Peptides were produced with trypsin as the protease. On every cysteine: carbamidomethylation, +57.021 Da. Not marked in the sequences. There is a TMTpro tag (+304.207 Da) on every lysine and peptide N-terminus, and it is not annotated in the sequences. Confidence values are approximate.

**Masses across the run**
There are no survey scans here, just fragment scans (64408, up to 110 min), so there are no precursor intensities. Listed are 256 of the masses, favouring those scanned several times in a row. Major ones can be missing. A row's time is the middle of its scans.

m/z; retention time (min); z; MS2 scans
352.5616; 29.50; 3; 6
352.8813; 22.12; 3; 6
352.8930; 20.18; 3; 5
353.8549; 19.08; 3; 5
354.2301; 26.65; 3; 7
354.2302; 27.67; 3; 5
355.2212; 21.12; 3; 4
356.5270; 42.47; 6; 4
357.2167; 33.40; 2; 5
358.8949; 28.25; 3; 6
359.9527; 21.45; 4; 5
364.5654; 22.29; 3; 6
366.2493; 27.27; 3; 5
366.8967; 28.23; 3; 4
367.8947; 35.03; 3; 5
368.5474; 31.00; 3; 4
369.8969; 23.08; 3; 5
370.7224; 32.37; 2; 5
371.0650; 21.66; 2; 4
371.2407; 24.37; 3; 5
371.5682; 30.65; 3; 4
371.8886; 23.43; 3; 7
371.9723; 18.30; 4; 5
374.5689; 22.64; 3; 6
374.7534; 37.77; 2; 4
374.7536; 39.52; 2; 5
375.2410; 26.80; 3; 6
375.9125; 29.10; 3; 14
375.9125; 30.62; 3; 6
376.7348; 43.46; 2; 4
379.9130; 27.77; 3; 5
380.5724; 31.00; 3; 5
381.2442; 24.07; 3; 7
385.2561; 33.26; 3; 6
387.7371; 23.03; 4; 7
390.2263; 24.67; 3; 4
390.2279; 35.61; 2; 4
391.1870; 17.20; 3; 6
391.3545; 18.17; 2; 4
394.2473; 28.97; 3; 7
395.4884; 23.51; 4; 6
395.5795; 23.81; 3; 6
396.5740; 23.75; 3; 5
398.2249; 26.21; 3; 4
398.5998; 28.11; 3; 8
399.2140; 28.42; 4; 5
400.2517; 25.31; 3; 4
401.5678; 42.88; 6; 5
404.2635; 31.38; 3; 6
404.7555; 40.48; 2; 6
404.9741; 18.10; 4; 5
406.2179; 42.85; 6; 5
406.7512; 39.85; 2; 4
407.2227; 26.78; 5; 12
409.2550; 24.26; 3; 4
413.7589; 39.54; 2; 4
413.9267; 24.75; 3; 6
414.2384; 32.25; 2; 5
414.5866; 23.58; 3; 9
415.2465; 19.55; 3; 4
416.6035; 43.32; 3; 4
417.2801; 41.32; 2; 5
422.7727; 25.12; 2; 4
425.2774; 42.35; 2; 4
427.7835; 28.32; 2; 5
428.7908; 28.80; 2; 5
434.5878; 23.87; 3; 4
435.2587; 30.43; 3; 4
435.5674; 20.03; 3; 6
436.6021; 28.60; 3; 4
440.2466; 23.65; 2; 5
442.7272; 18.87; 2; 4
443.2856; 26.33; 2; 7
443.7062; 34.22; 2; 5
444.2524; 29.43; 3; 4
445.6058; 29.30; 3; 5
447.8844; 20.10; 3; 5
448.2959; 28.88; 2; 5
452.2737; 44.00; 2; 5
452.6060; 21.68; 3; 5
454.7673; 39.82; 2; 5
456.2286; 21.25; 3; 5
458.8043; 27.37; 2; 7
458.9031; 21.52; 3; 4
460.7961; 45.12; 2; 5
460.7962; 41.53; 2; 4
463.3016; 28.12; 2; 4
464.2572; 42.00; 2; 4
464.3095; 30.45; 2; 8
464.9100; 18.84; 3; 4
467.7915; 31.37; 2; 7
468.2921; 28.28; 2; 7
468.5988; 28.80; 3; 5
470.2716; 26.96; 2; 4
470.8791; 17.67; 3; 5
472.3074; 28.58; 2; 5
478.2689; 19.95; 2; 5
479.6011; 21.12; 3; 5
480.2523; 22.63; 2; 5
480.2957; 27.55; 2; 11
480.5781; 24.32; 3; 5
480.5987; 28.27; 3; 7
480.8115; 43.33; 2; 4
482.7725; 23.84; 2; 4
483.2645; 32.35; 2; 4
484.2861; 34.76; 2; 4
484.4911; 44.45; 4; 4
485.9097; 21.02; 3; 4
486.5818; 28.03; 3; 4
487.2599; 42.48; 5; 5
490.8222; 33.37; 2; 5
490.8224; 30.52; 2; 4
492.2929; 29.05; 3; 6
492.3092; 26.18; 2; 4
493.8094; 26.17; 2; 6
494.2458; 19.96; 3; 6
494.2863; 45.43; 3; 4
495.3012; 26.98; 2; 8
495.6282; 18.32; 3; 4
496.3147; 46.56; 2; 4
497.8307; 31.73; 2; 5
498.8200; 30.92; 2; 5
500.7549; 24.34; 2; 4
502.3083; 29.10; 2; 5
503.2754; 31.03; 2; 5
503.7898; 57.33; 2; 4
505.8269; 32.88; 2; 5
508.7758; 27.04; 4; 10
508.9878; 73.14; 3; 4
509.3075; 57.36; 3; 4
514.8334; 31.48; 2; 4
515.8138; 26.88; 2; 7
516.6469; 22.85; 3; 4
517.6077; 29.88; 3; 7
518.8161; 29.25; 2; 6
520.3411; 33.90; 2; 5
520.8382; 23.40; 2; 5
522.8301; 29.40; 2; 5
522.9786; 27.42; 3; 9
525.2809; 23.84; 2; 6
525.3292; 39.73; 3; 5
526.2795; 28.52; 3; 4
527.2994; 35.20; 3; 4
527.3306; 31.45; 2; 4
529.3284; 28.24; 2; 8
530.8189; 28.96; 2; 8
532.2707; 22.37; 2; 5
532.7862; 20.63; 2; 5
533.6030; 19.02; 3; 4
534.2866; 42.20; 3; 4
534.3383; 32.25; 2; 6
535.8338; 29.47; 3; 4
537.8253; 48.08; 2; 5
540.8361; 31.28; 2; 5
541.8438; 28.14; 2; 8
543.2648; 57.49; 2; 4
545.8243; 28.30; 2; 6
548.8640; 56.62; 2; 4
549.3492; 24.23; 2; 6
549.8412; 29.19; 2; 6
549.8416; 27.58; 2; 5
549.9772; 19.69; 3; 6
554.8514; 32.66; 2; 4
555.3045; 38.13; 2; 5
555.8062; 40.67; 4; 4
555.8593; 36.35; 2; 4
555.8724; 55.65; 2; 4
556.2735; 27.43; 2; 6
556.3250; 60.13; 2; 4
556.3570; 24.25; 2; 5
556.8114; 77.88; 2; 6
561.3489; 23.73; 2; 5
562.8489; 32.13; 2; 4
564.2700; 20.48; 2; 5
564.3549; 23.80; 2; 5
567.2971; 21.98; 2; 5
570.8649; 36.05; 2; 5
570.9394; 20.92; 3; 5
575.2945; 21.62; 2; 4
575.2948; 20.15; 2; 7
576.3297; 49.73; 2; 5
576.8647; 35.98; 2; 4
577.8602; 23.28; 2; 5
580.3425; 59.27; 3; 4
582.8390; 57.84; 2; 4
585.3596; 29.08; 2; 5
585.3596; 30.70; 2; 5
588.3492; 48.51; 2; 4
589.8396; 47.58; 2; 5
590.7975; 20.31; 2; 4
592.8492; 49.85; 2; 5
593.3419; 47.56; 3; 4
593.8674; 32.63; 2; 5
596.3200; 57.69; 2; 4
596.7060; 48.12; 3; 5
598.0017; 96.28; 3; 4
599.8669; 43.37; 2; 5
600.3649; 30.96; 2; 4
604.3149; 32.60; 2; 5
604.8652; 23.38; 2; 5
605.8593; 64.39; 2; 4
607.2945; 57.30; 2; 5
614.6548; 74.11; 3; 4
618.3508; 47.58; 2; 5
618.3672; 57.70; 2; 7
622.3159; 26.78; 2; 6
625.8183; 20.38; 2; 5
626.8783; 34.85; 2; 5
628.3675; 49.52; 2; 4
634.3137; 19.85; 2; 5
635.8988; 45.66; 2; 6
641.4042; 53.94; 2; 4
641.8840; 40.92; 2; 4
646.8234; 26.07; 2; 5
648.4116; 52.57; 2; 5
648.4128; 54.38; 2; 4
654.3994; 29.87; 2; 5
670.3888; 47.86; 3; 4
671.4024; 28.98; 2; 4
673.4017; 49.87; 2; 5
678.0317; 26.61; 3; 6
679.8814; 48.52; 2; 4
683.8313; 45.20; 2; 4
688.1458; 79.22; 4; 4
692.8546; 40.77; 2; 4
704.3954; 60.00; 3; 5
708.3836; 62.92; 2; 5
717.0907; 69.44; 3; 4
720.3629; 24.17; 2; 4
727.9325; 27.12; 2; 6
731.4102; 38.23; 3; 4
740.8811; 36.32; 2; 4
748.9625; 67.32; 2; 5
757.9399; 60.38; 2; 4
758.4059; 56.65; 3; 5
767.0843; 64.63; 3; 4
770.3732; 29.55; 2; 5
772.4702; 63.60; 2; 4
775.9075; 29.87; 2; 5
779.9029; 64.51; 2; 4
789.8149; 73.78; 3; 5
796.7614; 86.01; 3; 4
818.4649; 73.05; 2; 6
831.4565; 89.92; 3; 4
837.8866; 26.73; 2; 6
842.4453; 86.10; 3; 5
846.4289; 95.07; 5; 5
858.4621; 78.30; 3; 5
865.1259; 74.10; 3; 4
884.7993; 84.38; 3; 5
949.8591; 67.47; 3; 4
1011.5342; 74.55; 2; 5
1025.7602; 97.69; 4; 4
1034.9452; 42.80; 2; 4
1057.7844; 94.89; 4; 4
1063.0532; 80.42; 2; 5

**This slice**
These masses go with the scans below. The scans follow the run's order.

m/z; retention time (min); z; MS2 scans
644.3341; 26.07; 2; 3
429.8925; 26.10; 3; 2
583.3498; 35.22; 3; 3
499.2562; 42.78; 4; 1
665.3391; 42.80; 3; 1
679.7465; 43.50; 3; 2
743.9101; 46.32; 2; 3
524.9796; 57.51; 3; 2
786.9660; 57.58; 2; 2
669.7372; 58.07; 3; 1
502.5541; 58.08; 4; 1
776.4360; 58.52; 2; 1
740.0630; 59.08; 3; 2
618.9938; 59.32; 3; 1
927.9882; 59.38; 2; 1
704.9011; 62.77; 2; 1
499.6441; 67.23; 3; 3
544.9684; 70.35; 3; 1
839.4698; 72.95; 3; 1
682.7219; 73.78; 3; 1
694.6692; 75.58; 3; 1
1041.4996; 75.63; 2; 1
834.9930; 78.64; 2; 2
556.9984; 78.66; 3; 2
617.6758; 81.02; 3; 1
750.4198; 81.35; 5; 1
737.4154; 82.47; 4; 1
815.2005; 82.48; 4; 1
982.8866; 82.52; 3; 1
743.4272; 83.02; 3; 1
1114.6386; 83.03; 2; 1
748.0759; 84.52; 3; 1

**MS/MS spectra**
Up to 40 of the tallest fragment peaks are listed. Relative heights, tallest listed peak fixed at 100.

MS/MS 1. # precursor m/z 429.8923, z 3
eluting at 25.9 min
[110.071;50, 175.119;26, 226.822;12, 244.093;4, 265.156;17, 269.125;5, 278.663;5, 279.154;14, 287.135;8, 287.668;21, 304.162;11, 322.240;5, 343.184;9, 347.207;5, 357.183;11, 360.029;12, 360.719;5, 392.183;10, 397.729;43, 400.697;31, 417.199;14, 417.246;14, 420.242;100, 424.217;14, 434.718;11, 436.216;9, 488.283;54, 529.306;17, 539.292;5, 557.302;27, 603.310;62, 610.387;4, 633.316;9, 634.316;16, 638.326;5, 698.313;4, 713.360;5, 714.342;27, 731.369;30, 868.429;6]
Suggested sequence: DHQDALER
Match confidence: 99%
Other possibilities: none close
Assignments: 175.119 -> y(1), 304.162 -> y(2), 417.246 -> y(3), 488.283 -> y(4), 603.310 -> y(5), 731.369 -> y(6), 868.429 -> y(7), 434.718 -> y(7)++, 420.242 -> b(1), 557.302 -> b(2), 279.154 -> b(2)++, 343.184 -> b(3)++, 400.697 -> b(4)++, 436.216 -> b(5)++, 287.135 -> y(2)-NH3, 713.360 -> y(6)-H2O, 714.342 -> y(6)-NH3, 357.183 -> y(6)-H2O++, 539.292 -> b(2)-H2O, 392.183 -> b(4)-NH3++, 529.306 -> a(2), 424.217 -> parent-NH3+++, 244.093 -> internal-QD, 110.071 -> immonium H

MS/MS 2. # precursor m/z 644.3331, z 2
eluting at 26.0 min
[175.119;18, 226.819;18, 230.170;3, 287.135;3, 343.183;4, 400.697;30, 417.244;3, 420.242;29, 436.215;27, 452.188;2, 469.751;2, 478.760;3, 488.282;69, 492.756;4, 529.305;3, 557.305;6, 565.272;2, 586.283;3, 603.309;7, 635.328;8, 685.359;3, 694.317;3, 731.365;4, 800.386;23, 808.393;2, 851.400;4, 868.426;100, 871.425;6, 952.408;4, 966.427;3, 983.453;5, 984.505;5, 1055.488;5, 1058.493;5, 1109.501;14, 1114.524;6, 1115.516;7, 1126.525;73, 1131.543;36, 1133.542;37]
Same neutral mass as scan 1, in a different charge state and at about the same time. The peaks in common include scan 1's b(4)++, b(5)++, y(1), y(3), y(4), y(5), y(6) and y(7).
Suggested sequence: DHQDALER
Match confidence: 99%
Other possibilities: none close
Assignments: 175.119 -> y(1), 417.244 -> y(3), 488.282 -> y(4), 603.309 -> y(5), 731.365 -> y(6), 868.426 -> y(7), 420.242 -> b(1), 557.305 -> b(2), 685.359 -> b(3), 800.386 -> b(4), 400.697 -> b(4)++, 871.425 -> b(5), 436.215 -> b(5)++, 984.505 -> b(6), 492.756 -> b(6)++, 287.135 -> y(2)-NH3, 586.283 -> y(5)-NH3, 851.400 -> y(7)-NH3, 529.305 -> a(2), 635.328 -> parent-H2O++, 452.188 -> internal-HQDA

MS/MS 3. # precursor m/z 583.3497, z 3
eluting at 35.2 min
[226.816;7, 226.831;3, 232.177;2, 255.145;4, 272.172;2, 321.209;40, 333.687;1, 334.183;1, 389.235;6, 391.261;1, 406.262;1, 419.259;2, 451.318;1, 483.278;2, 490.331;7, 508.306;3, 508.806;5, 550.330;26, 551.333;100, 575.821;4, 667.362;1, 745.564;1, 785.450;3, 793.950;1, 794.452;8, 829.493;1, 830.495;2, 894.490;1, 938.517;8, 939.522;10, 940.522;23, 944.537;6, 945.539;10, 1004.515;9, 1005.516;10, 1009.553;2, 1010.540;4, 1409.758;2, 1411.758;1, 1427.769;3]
Suggested sequence: no peptide assigned

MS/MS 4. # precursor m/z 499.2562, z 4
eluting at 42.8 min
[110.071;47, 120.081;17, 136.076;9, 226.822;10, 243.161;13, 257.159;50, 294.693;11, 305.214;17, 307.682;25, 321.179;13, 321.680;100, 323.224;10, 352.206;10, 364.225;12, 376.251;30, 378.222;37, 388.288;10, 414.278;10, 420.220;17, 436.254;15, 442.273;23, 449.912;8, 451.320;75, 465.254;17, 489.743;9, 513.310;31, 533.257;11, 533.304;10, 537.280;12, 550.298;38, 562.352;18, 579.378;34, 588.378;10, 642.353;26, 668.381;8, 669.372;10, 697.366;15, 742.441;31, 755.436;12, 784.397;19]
Suggested sequence: MNFSHGSPEDHK
Match confidence: 99%
Other possibilities: none close
Assignments: 451.320 -> y(1), 588.378 -> y(2), 294.693 -> y(2)++, 352.206 -> y(3)++, 465.254 -> y(5)++, 537.280 -> y(7)++, 436.254 -> b(1), 550.298 -> b(2), 697.366 -> b(3), 784.397 -> b(4), 489.743 -> b(6)++, 533.257 -> b(7)++, 669.372 -> a(3), 110.071 -> immonium H, 120.081 -> immonium F, 305.214 -> intact tag

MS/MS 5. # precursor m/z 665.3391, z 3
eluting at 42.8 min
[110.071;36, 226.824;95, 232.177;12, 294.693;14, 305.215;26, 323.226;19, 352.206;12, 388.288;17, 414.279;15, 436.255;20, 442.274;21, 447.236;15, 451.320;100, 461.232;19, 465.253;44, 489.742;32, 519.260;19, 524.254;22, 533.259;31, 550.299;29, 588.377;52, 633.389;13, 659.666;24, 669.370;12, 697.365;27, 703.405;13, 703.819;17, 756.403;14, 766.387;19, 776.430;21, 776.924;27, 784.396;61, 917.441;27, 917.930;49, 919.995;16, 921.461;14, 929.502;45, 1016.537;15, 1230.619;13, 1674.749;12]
The same neutral mass as scan 4, in a different charge state and at about the same time. Shared peaks include that scan's b(4), b(6)++, b(7)++, y(1), y(2), y(2)++, y(3)++ and y(5)++.
Suggested sequence: MNFSHGSPEDHK
Match confidence: 99%
Other possibilities: none close
Assignments: 451.320 -> y(1), 588.377 -> y(2), 294.693 -> y(2)++, 703.405 -> y(3), 352.206 -> y(3)++, 929.502 -> y(5), 465.253 -> y(5)++, 1016.537 -> y(6), 436.255 -> b(1), 550.299 -> b(2), 697.365 -> b(3), 784.396 -> b(4), 921.461 -> b(5), 461.232 -> b(5)++, 489.742 -> b(6)++, 533.259 -> b(7)++, 703.819 -> b(10)++, 766.387 -> b(4)-H2O, 524.254 -> b(7)-H2O++, 669.370 -> a(3), 756.403 -> a(4), 659.666 -> parent-NH3+++, 110.071 -> immonium H, 305.215 -> intact tag

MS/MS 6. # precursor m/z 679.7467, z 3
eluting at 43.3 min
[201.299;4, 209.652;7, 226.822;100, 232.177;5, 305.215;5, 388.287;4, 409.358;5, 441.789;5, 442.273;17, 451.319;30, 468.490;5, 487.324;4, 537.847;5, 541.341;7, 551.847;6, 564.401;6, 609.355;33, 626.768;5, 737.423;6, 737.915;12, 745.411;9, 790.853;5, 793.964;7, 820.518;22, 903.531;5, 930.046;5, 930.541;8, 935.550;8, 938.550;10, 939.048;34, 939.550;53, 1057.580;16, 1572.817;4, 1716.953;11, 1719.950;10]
Suggested sequence: HVKEN(deam)AANIK
Match confidence: 99%
Other possibilities: none close
Assignments: 451.319 -> y(1), 564.401 -> y(2), 820.518 -> y(5), 935.550 -> y(6), 442.273 -> b(1), 541.341 -> b(2), 487.324 -> b(3)++, 551.847 -> b(4)++, 609.355 -> b(5)++, 737.423 -> b(8)++, 793.964 -> b(9)++, 305.215 -> intact tag

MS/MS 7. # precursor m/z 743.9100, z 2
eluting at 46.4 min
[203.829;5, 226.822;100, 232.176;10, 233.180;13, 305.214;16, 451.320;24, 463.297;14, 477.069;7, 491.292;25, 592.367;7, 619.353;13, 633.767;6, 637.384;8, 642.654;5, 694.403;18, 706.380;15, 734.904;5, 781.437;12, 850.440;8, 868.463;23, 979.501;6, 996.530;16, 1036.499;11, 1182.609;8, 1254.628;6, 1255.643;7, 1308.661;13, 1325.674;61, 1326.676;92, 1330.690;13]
Suggested sequence: WQSSGGEK
Match confidence: 99%
Other possibilities: none close
Assignments: 451.320 -> y(1), 637.384 -> y(3), 694.403 -> y(4), 781.437 -> y(5), 868.463 -> y(6), 996.530 -> y(7), 491.292 -> b(1), 619.353 -> b(2), 706.380 -> b(3), 850.440 -> b(5), 1036.499 -> b(7), 979.501 -> y(7)-NH3, 463.297 -> a(1), 734.904 -> parent-H2O++, 305.214 -> intact tag

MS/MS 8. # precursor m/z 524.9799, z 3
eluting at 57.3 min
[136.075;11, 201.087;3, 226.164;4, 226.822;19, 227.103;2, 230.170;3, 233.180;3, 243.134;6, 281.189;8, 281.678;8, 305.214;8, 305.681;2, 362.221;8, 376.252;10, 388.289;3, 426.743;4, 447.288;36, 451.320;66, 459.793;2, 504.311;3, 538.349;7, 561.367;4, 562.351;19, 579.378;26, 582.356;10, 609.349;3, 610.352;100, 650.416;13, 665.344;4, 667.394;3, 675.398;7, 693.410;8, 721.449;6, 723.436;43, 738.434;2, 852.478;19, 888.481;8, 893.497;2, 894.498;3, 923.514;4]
Suggested sequence: AAYLEAAQK
Match confidence: 99%
Other possibilities: none close
Assignments: 451.320 -> y(1), 226.164 -> y(1)++, 579.378 -> y(2), 650.416 -> y(3), 721.449 -> y(4), 376.252 -> b(1), 447.288 -> b(2), 610.352 -> b(3), 723.436 -> b(4), 852.478 -> b(5), 923.514 -> b(6), 561.367 -> y(2)-H2O, 562.351 -> y(2)-NH3, 281.678 -> y(2)-NH3++, 582.356 -> a(3), 201.087 -> internal-EA, 243.134 -> internal-LE, 136.075 -> immonium Y, 305.214 -> intact tag

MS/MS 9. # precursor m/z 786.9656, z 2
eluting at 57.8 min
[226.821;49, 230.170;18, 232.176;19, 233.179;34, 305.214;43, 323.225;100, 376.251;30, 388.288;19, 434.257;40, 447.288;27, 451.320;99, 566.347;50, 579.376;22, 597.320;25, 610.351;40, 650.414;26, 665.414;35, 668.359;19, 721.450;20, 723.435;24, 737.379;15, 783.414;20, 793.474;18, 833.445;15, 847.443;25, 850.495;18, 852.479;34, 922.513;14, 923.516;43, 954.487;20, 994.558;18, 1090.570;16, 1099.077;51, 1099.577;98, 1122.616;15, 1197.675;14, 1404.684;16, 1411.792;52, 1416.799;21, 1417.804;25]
Same neutral mass as scan 8, in a different charge state and at about the same time. Shared peaks include scan 8's b(3), b(4), b(5), b(6), y(1), y(2), y(3) and y(4).
Suggested sequence: AAYLEAAQK
Match confidence: 99%
Other possibilities: none close
Assignments: 451.320 -> y(1), 579.376 -> y(2), 650.414 -> y(3), 721.450 -> y(4), 850.495 -> y(5), 1197.675 -> y(8), 376.251 -> b(1), 447.288 -> b(2), 610.351 -> b(3), 723.435 -> b(4), 852.479 -> b(5), 923.516 -> b(6), 994.558 -> b(7), 1122.616 -> b(8), 305.214 -> intact tag

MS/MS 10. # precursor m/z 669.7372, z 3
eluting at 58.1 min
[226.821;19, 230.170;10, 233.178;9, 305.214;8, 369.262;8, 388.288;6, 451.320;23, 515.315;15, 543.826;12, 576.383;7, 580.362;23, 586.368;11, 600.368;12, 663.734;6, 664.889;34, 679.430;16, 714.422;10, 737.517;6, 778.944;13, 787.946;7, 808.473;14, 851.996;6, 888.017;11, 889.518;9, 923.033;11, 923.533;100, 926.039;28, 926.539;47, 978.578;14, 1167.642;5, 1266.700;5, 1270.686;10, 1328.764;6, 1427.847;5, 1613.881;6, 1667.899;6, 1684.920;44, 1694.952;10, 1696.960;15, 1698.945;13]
Suggested sequence: KYEGLEVEK
Match confidence: 99%
Other possibilities: none close
Assignments: 451.320 -> y(1), 580.362 -> y(2), 679.430 -> y(3), 808.473 -> y(4), 978.578 -> y(6), 1270.686 -> y(8), 737.517 -> b(1), 369.262 -> b(1)++, 515.315 -> b(3)++, 543.826 -> b(4)++, 600.368 -> b(5)++, 1328.764 -> b(6), 664.889 -> b(6)++, 1427.847 -> b(7), 714.422 -> b(7)++, 778.944 -> b(8)++, 663.734 -> parent-H2O+++, 305.214 -> intact tag

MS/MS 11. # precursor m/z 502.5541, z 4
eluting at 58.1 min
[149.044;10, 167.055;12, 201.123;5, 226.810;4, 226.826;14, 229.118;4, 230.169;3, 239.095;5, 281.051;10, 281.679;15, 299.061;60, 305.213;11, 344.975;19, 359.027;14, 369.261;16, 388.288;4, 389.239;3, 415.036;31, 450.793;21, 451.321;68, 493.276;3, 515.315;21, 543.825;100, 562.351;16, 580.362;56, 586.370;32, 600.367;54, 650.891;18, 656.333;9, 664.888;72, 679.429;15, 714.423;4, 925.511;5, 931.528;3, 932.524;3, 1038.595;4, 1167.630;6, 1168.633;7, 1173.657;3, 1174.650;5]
Same neutral mass as scan 10, in a different charge state and at about the same time. Recurring here: that scan's b(3)++, b(4)++, b(5)++, b(6)++, b(7)++, y(1), y(2) and y(3).
Suggested sequence: KYEGLEVEK
Match confidence: 99%
Other possibilities: none close
Assignments: 451.321 -> y(1), 580.362 -> y(2), 679.429 -> y(3), 369.261 -> b(1)++, 450.793 -> b(2)++, 515.315 -> b(3)++, 543.825 -> b(4)++, 600.367 -> b(5)++, 664.888 -> b(6)++, 714.423 -> b(7)++, 562.351 -> y(2)-H2O, 281.679 -> y(2)-H2O++, 201.123 -> internal-EV-CO, 229.118 -> internal-EV, 305.213 -> intact tag

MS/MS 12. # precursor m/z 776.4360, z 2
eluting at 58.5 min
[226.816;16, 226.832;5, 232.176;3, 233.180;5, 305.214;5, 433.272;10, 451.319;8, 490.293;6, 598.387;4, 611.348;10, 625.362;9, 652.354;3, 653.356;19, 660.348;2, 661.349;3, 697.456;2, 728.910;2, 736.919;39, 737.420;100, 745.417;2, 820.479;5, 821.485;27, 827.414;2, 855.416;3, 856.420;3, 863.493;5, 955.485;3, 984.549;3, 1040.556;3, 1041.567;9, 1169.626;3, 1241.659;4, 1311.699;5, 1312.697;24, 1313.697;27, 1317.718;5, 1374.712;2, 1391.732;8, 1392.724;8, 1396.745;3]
Suggested sequence: SENGYVFK
Match confidence: 90%
Other possibilities: none close
Assignments: 451.319 -> y(1), 598.387 -> y(2), 697.456 -> y(3), 855.416 -> b(5), 305.214 -> intact tag, 856.420 -> b(5) isotope

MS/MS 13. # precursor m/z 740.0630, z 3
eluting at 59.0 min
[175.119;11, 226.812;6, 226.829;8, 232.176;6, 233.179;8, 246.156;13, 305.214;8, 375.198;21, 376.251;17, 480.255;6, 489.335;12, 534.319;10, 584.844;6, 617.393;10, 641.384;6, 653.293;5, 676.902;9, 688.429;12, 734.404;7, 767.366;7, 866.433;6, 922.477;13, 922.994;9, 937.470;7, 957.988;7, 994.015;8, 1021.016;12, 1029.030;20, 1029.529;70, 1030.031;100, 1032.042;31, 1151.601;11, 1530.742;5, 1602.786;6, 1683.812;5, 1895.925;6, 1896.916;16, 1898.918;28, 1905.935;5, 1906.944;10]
Suggested sequence: ALQAMEANKYDEAR
Match confidence: 99%
Other possibilities: none close
Assignments: 175.119 -> y(1), 246.156 -> y(2), 375.198 -> y(3), 653.293 -> y(5), 1530.742 -> y(10), 376.251 -> b(1), 489.335 -> b(2), 617.393 -> b(3), 688.429 -> b(4), 305.214 -> intact tag
Probable co-eluting peptide: KTNDTLAVTGEAFSR (3+), giving 480.255 -> y(4), 767.366 -> y(7), 866.433 -> y(8), 937.470 -> y(9), 1151.601 -> y(11)

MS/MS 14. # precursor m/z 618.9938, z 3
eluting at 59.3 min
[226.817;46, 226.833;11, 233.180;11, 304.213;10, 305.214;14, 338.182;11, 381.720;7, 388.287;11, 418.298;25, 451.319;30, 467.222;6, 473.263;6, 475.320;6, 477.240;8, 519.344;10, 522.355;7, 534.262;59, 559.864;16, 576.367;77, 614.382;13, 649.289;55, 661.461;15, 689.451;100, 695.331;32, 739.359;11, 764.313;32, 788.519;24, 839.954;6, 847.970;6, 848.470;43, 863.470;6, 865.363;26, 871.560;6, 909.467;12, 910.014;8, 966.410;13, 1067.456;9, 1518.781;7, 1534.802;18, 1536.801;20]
Suggested sequence: LTGIVTTTDN(deam)GGSTGR
Match confidence: 99%
Other possibilities: none close
Assignments: 477.240 -> y(5), 534.262 -> y(6), 649.289 -> y(7), 764.313 -> y(8), 865.363 -> y(9), 966.410 -> y(10), 1067.456 -> y(11), 418.298 -> b(1), 519.344 -> b(2), 576.367 -> b(3), 689.451 -> b(4), 788.519 -> b(5), 871.560 -> b(6)-H2O, 305.214 -> intact tag

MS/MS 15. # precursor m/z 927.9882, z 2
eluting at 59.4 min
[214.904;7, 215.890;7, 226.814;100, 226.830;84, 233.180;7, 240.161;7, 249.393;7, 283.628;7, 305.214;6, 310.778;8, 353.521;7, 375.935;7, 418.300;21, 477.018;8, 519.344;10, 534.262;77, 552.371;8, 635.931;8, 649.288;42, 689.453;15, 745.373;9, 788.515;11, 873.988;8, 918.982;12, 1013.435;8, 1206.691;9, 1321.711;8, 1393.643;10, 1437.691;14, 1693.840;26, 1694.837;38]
Same neutral mass as scan 14, in a different charge state and at about the same time. The peaks in common include scan 14's b(1), b(2), b(4), b(5), y(6) and y(7).
Suggested sequence: LTGIVTTTDN(deam)GGSTGR
Match confidence: 90%
Other possibilities: none close
Assignments: 534.262 -> y(6), 649.288 -> y(7), 1437.691 -> y(15), 418.300 -> b(1), 519.344 -> b(2), 689.453 -> b(4), 788.515 -> b(5), 1206.691 -> b(9), 1321.711 -> b(10), 918.982 -> parent-H2O++, 305.214 -> intact tag

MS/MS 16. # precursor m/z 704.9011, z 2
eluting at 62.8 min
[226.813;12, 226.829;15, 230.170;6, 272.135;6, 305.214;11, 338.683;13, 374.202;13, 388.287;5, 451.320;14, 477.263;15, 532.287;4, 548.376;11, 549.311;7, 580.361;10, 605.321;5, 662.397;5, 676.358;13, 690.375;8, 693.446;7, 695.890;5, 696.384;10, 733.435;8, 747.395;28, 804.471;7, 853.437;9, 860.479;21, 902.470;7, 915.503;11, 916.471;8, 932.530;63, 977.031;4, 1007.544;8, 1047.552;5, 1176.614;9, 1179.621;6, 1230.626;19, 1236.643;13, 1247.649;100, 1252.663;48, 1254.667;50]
Suggested sequence: GDQAALFLNR
Match confidence: 90%
Other possibilities: none close
Assignments: 549.311 -> y(4), 662.397 -> y(5), 733.435 -> y(6), 804.471 -> y(7), 932.530 -> y(8), 1047.552 -> y(9), 477.263 -> b(2), 605.321 -> b(3), 676.358 -> b(4), 747.395 -> b(5), 860.479 -> b(6), 1007.544 -> b(7), 272.135 -> y(2)-NH3, 532.287 -> y(4)-NH3, 915.503 -> y(8)-NH3, 695.890 -> parent-H2O++, 696.384 -> parent-NH3++, 305.214 -> intact tag

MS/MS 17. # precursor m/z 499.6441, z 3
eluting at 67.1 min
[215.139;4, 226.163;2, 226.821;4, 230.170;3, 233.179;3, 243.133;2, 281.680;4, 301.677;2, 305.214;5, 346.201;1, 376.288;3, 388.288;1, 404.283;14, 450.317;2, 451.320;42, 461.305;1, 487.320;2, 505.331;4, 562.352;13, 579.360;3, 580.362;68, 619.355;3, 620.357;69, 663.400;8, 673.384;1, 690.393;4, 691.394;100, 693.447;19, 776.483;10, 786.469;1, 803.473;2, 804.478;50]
Suggested sequence: VTDALIEK
Match confidence: 99%
Other possibilities: none close
Assignments: 451.320 -> y(1), 226.163 -> y(1)++, 580.362 -> y(2), 693.447 -> y(3), 404.283 -> b(1), 505.331 -> b(2), 620.357 -> b(3), 691.394 -> b(4), 804.478 -> b(5), 562.352 -> y(2)-H2O, 281.680 -> y(2)-H2O++, 487.320 -> b(2)-H2O, 673.384 -> b(4)-H2O, 786.469 -> b(5)-H2O, 376.288 -> a(1), 663.400 -> a(4), 776.483 -> a(5), 215.139 -> internal-IE-CO, 243.133 -> internal-IE, 305.214 -> intact tag

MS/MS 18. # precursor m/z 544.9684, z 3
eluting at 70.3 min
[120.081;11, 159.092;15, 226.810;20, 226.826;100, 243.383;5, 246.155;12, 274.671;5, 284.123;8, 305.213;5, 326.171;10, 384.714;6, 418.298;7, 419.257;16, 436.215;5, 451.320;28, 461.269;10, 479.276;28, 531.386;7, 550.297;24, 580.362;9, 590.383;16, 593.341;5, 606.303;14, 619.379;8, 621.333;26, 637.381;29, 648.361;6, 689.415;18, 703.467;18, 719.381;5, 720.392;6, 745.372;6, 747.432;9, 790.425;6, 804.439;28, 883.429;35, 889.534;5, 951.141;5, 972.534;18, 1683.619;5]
Suggested sequence: NMAFDLGEK
Match confidence: 99%
Other possibilities: none close
Assignments: 451.320 -> y(1), 580.362 -> y(2), 637.381 -> y(3), 419.257 -> b(1), 550.297 -> b(2), 621.333 -> b(3), 883.429 -> b(5), 593.341 -> a(3), 120.081 -> immonium F, 305.213 -> intact tag

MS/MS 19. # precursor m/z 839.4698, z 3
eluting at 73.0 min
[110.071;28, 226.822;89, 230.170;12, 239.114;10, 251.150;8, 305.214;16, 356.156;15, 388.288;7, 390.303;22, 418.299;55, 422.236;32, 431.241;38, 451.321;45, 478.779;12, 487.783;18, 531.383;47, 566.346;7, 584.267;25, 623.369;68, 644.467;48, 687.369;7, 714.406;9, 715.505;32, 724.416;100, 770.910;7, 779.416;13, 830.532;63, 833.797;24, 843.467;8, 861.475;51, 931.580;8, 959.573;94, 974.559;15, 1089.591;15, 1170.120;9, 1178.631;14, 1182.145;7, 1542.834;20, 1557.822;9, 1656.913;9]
Suggested sequence: ILLADEPSGNLDIHTGDK
Match confidence: 99%
Other possibilities: none close
Assignments: 451.321 -> y(1), 566.346 -> y(2), 623.369 -> y(3), 724.416 -> y(4), 861.475 -> y(5), 431.241 -> y(5)++, 974.559 -> y(6), 487.783 -> y(6)++, 1089.591 -> y(7), 687.369 -> y(10)++, 1557.822 -> y(12), 779.416 -> y(12)++, 418.299 -> b(1), 531.383 -> b(2), 644.467 -> b(3), 715.505 -> b(4), 830.532 -> b(5), 959.573 -> b(6), 1542.834 -> b(12), 843.467 -> y(5)-H2O, 422.236 -> y(5)-H2O++, 478.779 -> y(6)-H2O++, 390.303 -> a(1), 931.580 -> a(6), 833.797 -> parent-NH3+++, 239.114 -> internal-HT, 251.150 -> internal-IH, 356.156 -> internal-PSGN, 584.267 -> internal-PSGNLD, 110.071 -> immonium H, 305.214 -> intact tag

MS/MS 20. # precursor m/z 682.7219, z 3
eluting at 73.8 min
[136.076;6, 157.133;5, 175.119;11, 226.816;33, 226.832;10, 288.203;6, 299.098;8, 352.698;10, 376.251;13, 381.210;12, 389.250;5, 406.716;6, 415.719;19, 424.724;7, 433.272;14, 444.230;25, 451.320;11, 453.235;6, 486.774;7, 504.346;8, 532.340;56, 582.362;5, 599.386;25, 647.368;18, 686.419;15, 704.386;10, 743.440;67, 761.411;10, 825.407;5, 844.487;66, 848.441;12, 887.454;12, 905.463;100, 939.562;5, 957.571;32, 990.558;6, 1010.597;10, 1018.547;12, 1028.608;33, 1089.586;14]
Suggested sequence: AGVN(deam)GGSGIALTGSPITLR
Match confidence: 99%
Other possibilities: none close
Assignments: 175.119 -> y(1), 288.203 -> y(2), 389.250 -> y(3), 599.386 -> y(5), 686.419 -> y(6), 743.440 -> y(7), 844.487 -> y(8), 957.571 -> y(9), 1028.608 -> y(10), 376.251 -> b(1), 433.272 -> b(2), 532.340 -> b(3), 647.368 -> b(4), 704.386 -> b(5), 761.411 -> b(6), 848.441 -> b(7), 905.463 -> b(8), 1018.547 -> b(9), 1089.586 -> b(10), 582.362 -> y(5)-NH3, 939.562 -> y(9)-H2O, 1010.597 -> y(10)-H2O, 887.454 -> b(8)-H2O, 504.346 -> a(3), 990.558 -> a(9)

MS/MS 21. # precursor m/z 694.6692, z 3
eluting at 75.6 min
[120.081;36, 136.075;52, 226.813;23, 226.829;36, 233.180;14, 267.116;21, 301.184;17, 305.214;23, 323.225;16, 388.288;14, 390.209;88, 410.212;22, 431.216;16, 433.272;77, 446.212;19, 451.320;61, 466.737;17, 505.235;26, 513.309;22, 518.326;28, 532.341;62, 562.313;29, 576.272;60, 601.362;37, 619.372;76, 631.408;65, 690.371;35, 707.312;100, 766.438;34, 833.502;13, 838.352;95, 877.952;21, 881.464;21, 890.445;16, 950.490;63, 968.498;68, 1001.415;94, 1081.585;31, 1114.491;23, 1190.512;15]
Suggested sequence: QVSFN(deam)SIYMMADSGAR
Match confidence: 99%
Other possibilities: none close
Assignments: 390.209 -> y(4), 505.235 -> y(5), 576.272 -> y(6), 707.312 -> y(7), 838.352 -> y(8), 1001.415 -> y(9), 1114.491 -> y(10), 433.272 -> b(1), 532.341 -> b(2), 619.372 -> b(3), 766.438 -> b(4), 881.464 -> b(5), 968.498 -> b(6), 1081.585 -> b(7), 601.362 -> b(3)-H2O, 950.490 -> b(6)-H2O, 120.081 -> immonium F, 136.075 -> immonium Y, 305.214 -> intact tag

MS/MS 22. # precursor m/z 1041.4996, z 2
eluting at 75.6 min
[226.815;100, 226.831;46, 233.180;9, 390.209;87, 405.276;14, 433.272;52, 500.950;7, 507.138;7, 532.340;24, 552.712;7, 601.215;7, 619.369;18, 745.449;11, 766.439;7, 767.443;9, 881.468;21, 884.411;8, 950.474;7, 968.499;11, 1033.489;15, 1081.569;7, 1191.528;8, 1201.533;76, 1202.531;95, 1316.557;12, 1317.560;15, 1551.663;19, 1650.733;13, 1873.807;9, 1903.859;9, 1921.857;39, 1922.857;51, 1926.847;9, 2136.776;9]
The same neutral mass as scan 21, in a different charge state and at about the same time. The peaks in common include that scan's b(1), b(2), b(3), b(4), b(5), b(6) and y(4).
Suggested sequence: QVSFN(deam)SIYMMADSGAR
Match confidence: 99%
Other possibilities: none close
Assignments: 390.209 -> y(4), 1201.533 -> y(11), 1316.557 -> y(12), 433.272 -> b(1), 532.340 -> b(2), 619.369 -> b(3), 766.439 -> b(4), 881.468 -> b(5), 968.499 -> b(6), 405.276 -> a(1), 1202.531 -> y(11) isotope, 1317.560 -> y(12) isotope

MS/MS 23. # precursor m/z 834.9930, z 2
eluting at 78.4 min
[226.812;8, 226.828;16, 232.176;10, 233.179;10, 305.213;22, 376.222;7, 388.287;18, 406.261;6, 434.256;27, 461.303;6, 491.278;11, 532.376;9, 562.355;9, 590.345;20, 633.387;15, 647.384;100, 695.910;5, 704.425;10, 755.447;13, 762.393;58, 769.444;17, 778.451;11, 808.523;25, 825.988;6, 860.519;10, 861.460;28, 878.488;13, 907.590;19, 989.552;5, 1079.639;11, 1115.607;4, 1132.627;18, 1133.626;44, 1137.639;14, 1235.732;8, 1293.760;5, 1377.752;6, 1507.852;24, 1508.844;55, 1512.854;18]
Suggested sequence: EGVGDVKPFL
Match confidence: 99%
Other possibilities: none close
Assignments: 376.222 -> y(3), 808.523 -> y(4), 907.590 -> y(5), 1079.639 -> y(7), 1235.732 -> y(9), 434.256 -> b(1), 491.278 -> b(2), 590.345 -> b(3), 762.393 -> b(5), 861.460 -> b(6), 1293.760 -> b(7), 647.384 -> b(7)++, 695.910 -> b(8)++, 769.444 -> b(9)++, 406.261 -> a(1), 562.355 -> a(3), 825.988 -> parent-H2O++, 532.376 -> internal-VK, 704.425 -> internal-GDVK, 305.213 -> intact tag

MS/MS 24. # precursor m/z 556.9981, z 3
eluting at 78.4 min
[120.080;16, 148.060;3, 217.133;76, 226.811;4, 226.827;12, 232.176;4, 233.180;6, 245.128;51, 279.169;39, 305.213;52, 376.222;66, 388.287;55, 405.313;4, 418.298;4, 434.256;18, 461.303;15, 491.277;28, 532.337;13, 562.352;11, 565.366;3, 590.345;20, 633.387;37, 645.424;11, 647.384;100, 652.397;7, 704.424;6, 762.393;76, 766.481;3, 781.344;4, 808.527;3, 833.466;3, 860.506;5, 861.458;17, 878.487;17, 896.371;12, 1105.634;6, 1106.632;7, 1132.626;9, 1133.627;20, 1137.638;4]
Same neutral mass as scan 23, at another charge and at about the same time. Shared peaks include scan 23's b(1), b(2), b(3), b(5), b(6), b(7)++, y(3) and y(4).
Suggested sequence: EGVGDVKPFL
Match confidence: 99%
Other possibilities: none close
Assignments: 279.169 -> y(2), 376.222 -> y(3), 808.527 -> y(4), 434.256 -> b(1), 491.277 -> b(2), 590.345 -> b(3), 762.393 -> b(5), 861.458 -> b(6), 647.384 -> b(7)++, 562.352 -> a(3), 833.466 -> a(6), 217.133 -> internal-PF-CO, 245.128 -> internal-PF, 704.424 -> internal-GDVK, 120.080 -> immonium F, 305.213 -> intact tag

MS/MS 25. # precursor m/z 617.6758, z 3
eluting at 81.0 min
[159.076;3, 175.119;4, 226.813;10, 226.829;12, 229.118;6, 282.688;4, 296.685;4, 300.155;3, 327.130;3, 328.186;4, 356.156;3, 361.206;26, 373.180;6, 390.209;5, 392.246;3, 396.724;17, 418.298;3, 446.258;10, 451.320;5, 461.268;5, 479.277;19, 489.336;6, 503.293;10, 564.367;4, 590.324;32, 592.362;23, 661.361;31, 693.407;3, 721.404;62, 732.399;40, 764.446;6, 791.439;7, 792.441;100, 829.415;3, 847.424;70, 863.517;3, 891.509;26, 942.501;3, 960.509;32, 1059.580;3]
Suggested sequence: SSIEAVIDAASINTR
Match confidence: 99%
Other possibilities: none close
Assignments: 175.119 -> y(1), 390.209 -> y(3), 503.293 -> y(4), 590.324 -> y(5), 661.361 -> y(6), 732.399 -> y(7), 847.424 -> y(8), 960.509 -> y(9), 1059.580 -> y(10), 392.246 -> b(1), 479.277 -> b(2), 592.362 -> b(3), 721.404 -> b(4), 792.441 -> b(5), 891.509 -> b(6), 373.180 -> y(3)-NH3, 829.415 -> y(8)-H2O, 942.501 -> y(9)-H2O, 461.268 -> b(2)-H2O, 564.367 -> a(3), 693.407 -> a(4), 764.446 -> a(5), 863.517 -> a(6), 159.076 -> internal-AS, 229.118 -> internal-ID, 300.155 -> internal-EAV, 328.186 -> internal-VID

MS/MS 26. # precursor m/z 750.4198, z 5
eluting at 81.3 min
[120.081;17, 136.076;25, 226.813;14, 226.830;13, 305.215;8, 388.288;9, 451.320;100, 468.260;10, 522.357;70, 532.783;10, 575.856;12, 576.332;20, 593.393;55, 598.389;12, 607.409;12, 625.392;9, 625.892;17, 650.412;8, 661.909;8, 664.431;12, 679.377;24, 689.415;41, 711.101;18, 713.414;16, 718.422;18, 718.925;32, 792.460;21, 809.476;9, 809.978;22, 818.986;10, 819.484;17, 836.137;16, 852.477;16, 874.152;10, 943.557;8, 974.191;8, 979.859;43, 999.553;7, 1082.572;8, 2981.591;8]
Suggested sequence: AEALYTEIAKKEDMNTTDFAAAK
Match confidence: 99%
Other possibilities: none close
Assignments: 451.320 -> y(1), 522.357 -> y(2), 593.393 -> y(3), 664.431 -> y(4), 576.332 -> b(3), 689.415 -> b(4), 852.477 -> b(5), 1082.572 -> b(7), 711.101 -> b(11)+++, 792.460 -> b(13)+++, 836.137 -> b(14)+++, 874.152 -> b(15)+++, 979.859 -> b(18)+++, 120.081 -> immonium F, 136.076 -> immonium Y, 305.215 -> intact tag

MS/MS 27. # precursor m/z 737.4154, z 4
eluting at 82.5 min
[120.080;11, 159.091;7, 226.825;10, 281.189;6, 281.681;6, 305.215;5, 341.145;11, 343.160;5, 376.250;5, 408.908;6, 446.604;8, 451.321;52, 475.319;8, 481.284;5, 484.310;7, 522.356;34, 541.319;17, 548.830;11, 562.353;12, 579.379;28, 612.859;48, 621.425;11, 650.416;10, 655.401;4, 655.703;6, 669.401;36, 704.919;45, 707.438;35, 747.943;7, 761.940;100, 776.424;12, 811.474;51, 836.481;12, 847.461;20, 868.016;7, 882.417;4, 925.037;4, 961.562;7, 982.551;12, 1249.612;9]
Suggested sequence: KTEEQLANVLNDFEGAQK
Match confidence: 99%
Other possibilities: none close
Assignments: 451.321 -> y(1), 579.379 -> y(2), 650.416 -> y(3), 707.438 -> y(4), 836.481 -> y(5), 484.310 -> b(3)++, 548.830 -> b(4)++, 612.859 -> b(5)++, 669.401 -> b(6)++, 704.919 -> b(7)++, 761.940 -> b(8)++, 811.474 -> b(9)++, 868.016 -> b(10)++, 925.037 -> b(11)++, 982.551 -> b(12)++, 562.353 -> y(2)-NH3, 281.681 -> y(2)-NH3++, 343.160 -> internal-LND, 120.080 -> immonium F, 305.215 -> intact tag
Probable co-eluting peptide: AVWDAWTDPDQVAK (3+), giving 475.319 -> b(2), 522.356 -> y(2), 621.425 -> y(3), 776.424 -> b(4), 847.461 -> b(5), 961.562 -> y(6), 1249.612 -> b(8)

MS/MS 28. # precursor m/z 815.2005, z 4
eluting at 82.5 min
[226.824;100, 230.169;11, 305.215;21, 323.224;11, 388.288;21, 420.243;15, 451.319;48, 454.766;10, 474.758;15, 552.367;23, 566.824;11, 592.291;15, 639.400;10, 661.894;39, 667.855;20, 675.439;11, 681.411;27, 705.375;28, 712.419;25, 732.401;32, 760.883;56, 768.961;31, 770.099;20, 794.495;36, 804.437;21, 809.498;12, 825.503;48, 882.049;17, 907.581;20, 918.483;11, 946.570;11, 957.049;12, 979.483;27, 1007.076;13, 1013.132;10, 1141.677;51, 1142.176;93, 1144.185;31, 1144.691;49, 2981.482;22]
Suggested sequence: DGDIVNIDVTVIKDGFHGDTSK
Match confidence: 90%
Other possibilities: none close
Assignments: 451.319 -> y(1), 639.400 -> y(3), 474.758 -> y(6)++, 1007.076 -> y(13)++, 420.243 -> b(1), 592.291 -> b(3), 705.375 -> b(4), 804.437 -> b(5), 918.483 -> b(6), 305.215 -> intact tag

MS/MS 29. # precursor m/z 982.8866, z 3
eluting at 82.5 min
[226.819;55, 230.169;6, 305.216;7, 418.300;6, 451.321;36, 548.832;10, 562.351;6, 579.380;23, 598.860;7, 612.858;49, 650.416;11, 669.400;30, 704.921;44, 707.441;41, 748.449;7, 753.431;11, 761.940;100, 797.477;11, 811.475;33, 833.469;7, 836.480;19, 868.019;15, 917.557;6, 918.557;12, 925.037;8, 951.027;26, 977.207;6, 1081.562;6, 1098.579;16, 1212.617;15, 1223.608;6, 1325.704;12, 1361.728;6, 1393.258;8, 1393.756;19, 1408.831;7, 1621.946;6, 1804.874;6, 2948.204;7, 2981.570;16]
Same neutral mass as scan 27, at another charge and at about the same time. The peaks in common include scan 27's b(9)++, b(10)++, b(11)++, y(1), y(2), y(3), y(4) and y(5).
Suggested sequence: KTEEQLANVLNDFEGAQK
Match confidence: 99%
Other possibilities: none close
Assignments: 451.321 -> y(1), 579.380 -> y(2), 650.416 -> y(3), 707.441 -> y(4), 836.480 -> y(5), 1098.579 -> y(7), 1212.617 -> y(8), 1325.704 -> y(9), 548.832 -> b(4)++, 612.858 -> b(5)++, 669.400 -> b(6)++, 1408.831 -> b(7), 704.921 -> b(7)++, 761.940 -> b(8)++, 1621.946 -> b(9), 811.475 -> b(9)++, 868.019 -> b(10)++, 925.037 -> b(11)++, 562.351 -> y(2)-NH3, 753.431 -> b(8)-NH3++, 977.207 -> parent-NH3+++, 305.216 -> intact tag

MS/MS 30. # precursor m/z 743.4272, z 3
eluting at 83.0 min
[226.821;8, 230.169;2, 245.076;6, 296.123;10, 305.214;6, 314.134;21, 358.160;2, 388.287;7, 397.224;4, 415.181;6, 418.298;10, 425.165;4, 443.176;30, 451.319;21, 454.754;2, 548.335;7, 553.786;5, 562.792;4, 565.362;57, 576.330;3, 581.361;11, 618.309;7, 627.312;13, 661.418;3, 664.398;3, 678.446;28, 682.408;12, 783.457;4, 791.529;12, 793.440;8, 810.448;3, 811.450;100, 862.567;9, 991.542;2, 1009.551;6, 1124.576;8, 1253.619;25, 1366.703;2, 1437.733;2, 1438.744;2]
Suggested sequence: LYTEPTDEIALLNK
Match confidence: 99%
Other possibilities: none close
Assignments: 451.319 -> y(1), 565.362 -> y(2), 678.446 -> y(3), 791.529 -> y(4), 862.567 -> y(5), 418.298 -> b(1), 581.361 -> b(2), 682.408 -> b(3), 811.450 -> b(4), 1009.551 -> b(6), 1124.576 -> b(7), 1253.619 -> b(8), 1366.703 -> b(9), 1437.733 -> b(10), 548.335 -> y(2)-NH3, 661.418 -> y(3)-NH3, 664.398 -> b(3)-H2O, 793.440 -> b(4)-H2O, 991.542 -> b(6)-H2O, 783.457 -> a(4), 245.076 -> internal-DE, 296.123 -> internal-PTD-H2O, 314.134 -> internal-PTD, 358.160 -> internal-DEI, 443.176 -> internal-EPTD, 305.214 -> intact tag, 1438.744 -> b(10) isotope

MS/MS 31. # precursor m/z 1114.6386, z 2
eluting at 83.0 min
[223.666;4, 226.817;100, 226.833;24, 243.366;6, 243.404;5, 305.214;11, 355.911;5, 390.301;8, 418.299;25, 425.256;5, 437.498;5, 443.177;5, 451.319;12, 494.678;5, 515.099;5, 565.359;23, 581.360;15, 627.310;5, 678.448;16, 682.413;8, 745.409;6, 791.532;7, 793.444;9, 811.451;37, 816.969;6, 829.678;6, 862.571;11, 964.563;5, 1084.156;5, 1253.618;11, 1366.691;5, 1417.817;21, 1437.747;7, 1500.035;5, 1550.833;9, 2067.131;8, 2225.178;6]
Same neutral mass as scan 30, in a different charge state and at about the same time. Recurring here: that scan's b(8), b(9), b(10), y(1), y(2), y(3), y(4) and y(5).
Suggested sequence: LYTEPTDEIALLNK
Match confidence: 99%
Other possibilities: none close
Assignments: 451.319 -> y(1), 565.359 -> y(2), 678.448 -> y(3), 791.532 -> y(4), 862.571 -> y(5), 1417.817 -> y(10), 418.299 -> b(1), 581.360 -> b(2), 682.413 -> b(3), 811.451 -> b(4), 1253.618 -> b(8), 1366.691 -> b(9), 1437.747 -> b(10), 1550.833 -> b(11), 793.444 -> b(4)-H2O, 390.301 -> a(1), 443.177 -> internal-EPTD, 305.214 -> intact tag

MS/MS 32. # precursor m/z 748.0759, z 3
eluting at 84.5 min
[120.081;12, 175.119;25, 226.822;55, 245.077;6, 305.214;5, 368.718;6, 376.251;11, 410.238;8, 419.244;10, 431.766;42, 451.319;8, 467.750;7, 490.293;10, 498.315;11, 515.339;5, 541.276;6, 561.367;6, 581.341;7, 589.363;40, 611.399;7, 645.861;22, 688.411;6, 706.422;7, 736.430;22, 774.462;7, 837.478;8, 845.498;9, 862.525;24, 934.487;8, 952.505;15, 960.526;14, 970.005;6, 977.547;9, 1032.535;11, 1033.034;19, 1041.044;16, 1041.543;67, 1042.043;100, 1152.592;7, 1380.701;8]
Suggested sequence: AGGVFTDEAIDAYIALRR
Match confidence: 99%
Other possibilities: none close
Assignments: 175.119 -> y(1), 515.339 -> y(4), 862.525 -> y(7), 431.766 -> y(7)++, 977.547 -> y(8), 581.341 -> y(10)++, 645.861 -> y(11)++, 376.251 -> b(1), 490.293 -> b(3), 589.363 -> b(4), 736.430 -> b(5), 837.478 -> b(6), 952.505 -> b(7), 1152.592 -> b(9), 1380.701 -> b(11), 498.315 -> y(4)-NH3, 611.399 -> y(5)-NH3, 774.462 -> y(6)-NH3, 845.498 -> y(7)-NH3, 960.526 -> y(8)-NH3, 934.487 -> b(7)-H2O, 561.367 -> a(4), 245.077 -> internal-DE, 120.081 -> immonium F, 305.214 -> intact tag

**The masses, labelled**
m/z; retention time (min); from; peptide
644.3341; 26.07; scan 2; DHQDALER
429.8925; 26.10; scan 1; DHQDALER
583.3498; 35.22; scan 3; no label
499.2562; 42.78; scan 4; MNFSHGSPEDHK
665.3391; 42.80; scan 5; MNFSHGSPEDHK
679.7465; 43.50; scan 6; HVKEN(deam)AANIK
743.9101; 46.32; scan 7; WQSSGGEK
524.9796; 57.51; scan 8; AAYLEAAQK
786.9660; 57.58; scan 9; AAYLEAAQK
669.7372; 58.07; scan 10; KYEGLEVEK
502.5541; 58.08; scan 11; KYEGLEVEK
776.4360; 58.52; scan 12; SENGYVFK
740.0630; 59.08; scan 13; ALQAMEANKYDEAR
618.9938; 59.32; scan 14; LTGIVTTTDN(deam)GGSTGR
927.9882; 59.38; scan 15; LTGIVTTTDN(deam)GGSTGR
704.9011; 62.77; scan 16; GDQAALFLNR
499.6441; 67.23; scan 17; VTDALIEK
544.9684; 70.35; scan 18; NMAFDLGEK
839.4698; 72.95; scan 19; ILLADEPSGNLDIHTGDK
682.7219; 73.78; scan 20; AGVN(deam)GGSGIALTGSPITLR
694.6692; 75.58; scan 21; QVSFN(deam)SIYMMADSGAR
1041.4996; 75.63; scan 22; QVSFN(deam)SIYMMADSGAR
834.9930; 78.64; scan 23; EGVGDVKPFL
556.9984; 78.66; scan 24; EGVGDVKPFL
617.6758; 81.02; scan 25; SSIEAVIDAASINTR
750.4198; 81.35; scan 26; AEALYTEIAKKEDMNTTDFAAAK
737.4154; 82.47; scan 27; KTEEQLANVLNDFEGAQK
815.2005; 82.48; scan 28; DGDIVNIDVTVIKDGFHGDTSK
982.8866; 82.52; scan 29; KTEEQLANVLNDFEGAQK
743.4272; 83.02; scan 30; LYTEPTDEIALLNK
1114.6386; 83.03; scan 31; LYTEPTDEIALLNK
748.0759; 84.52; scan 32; AGGVFTDEAIDAYIALRR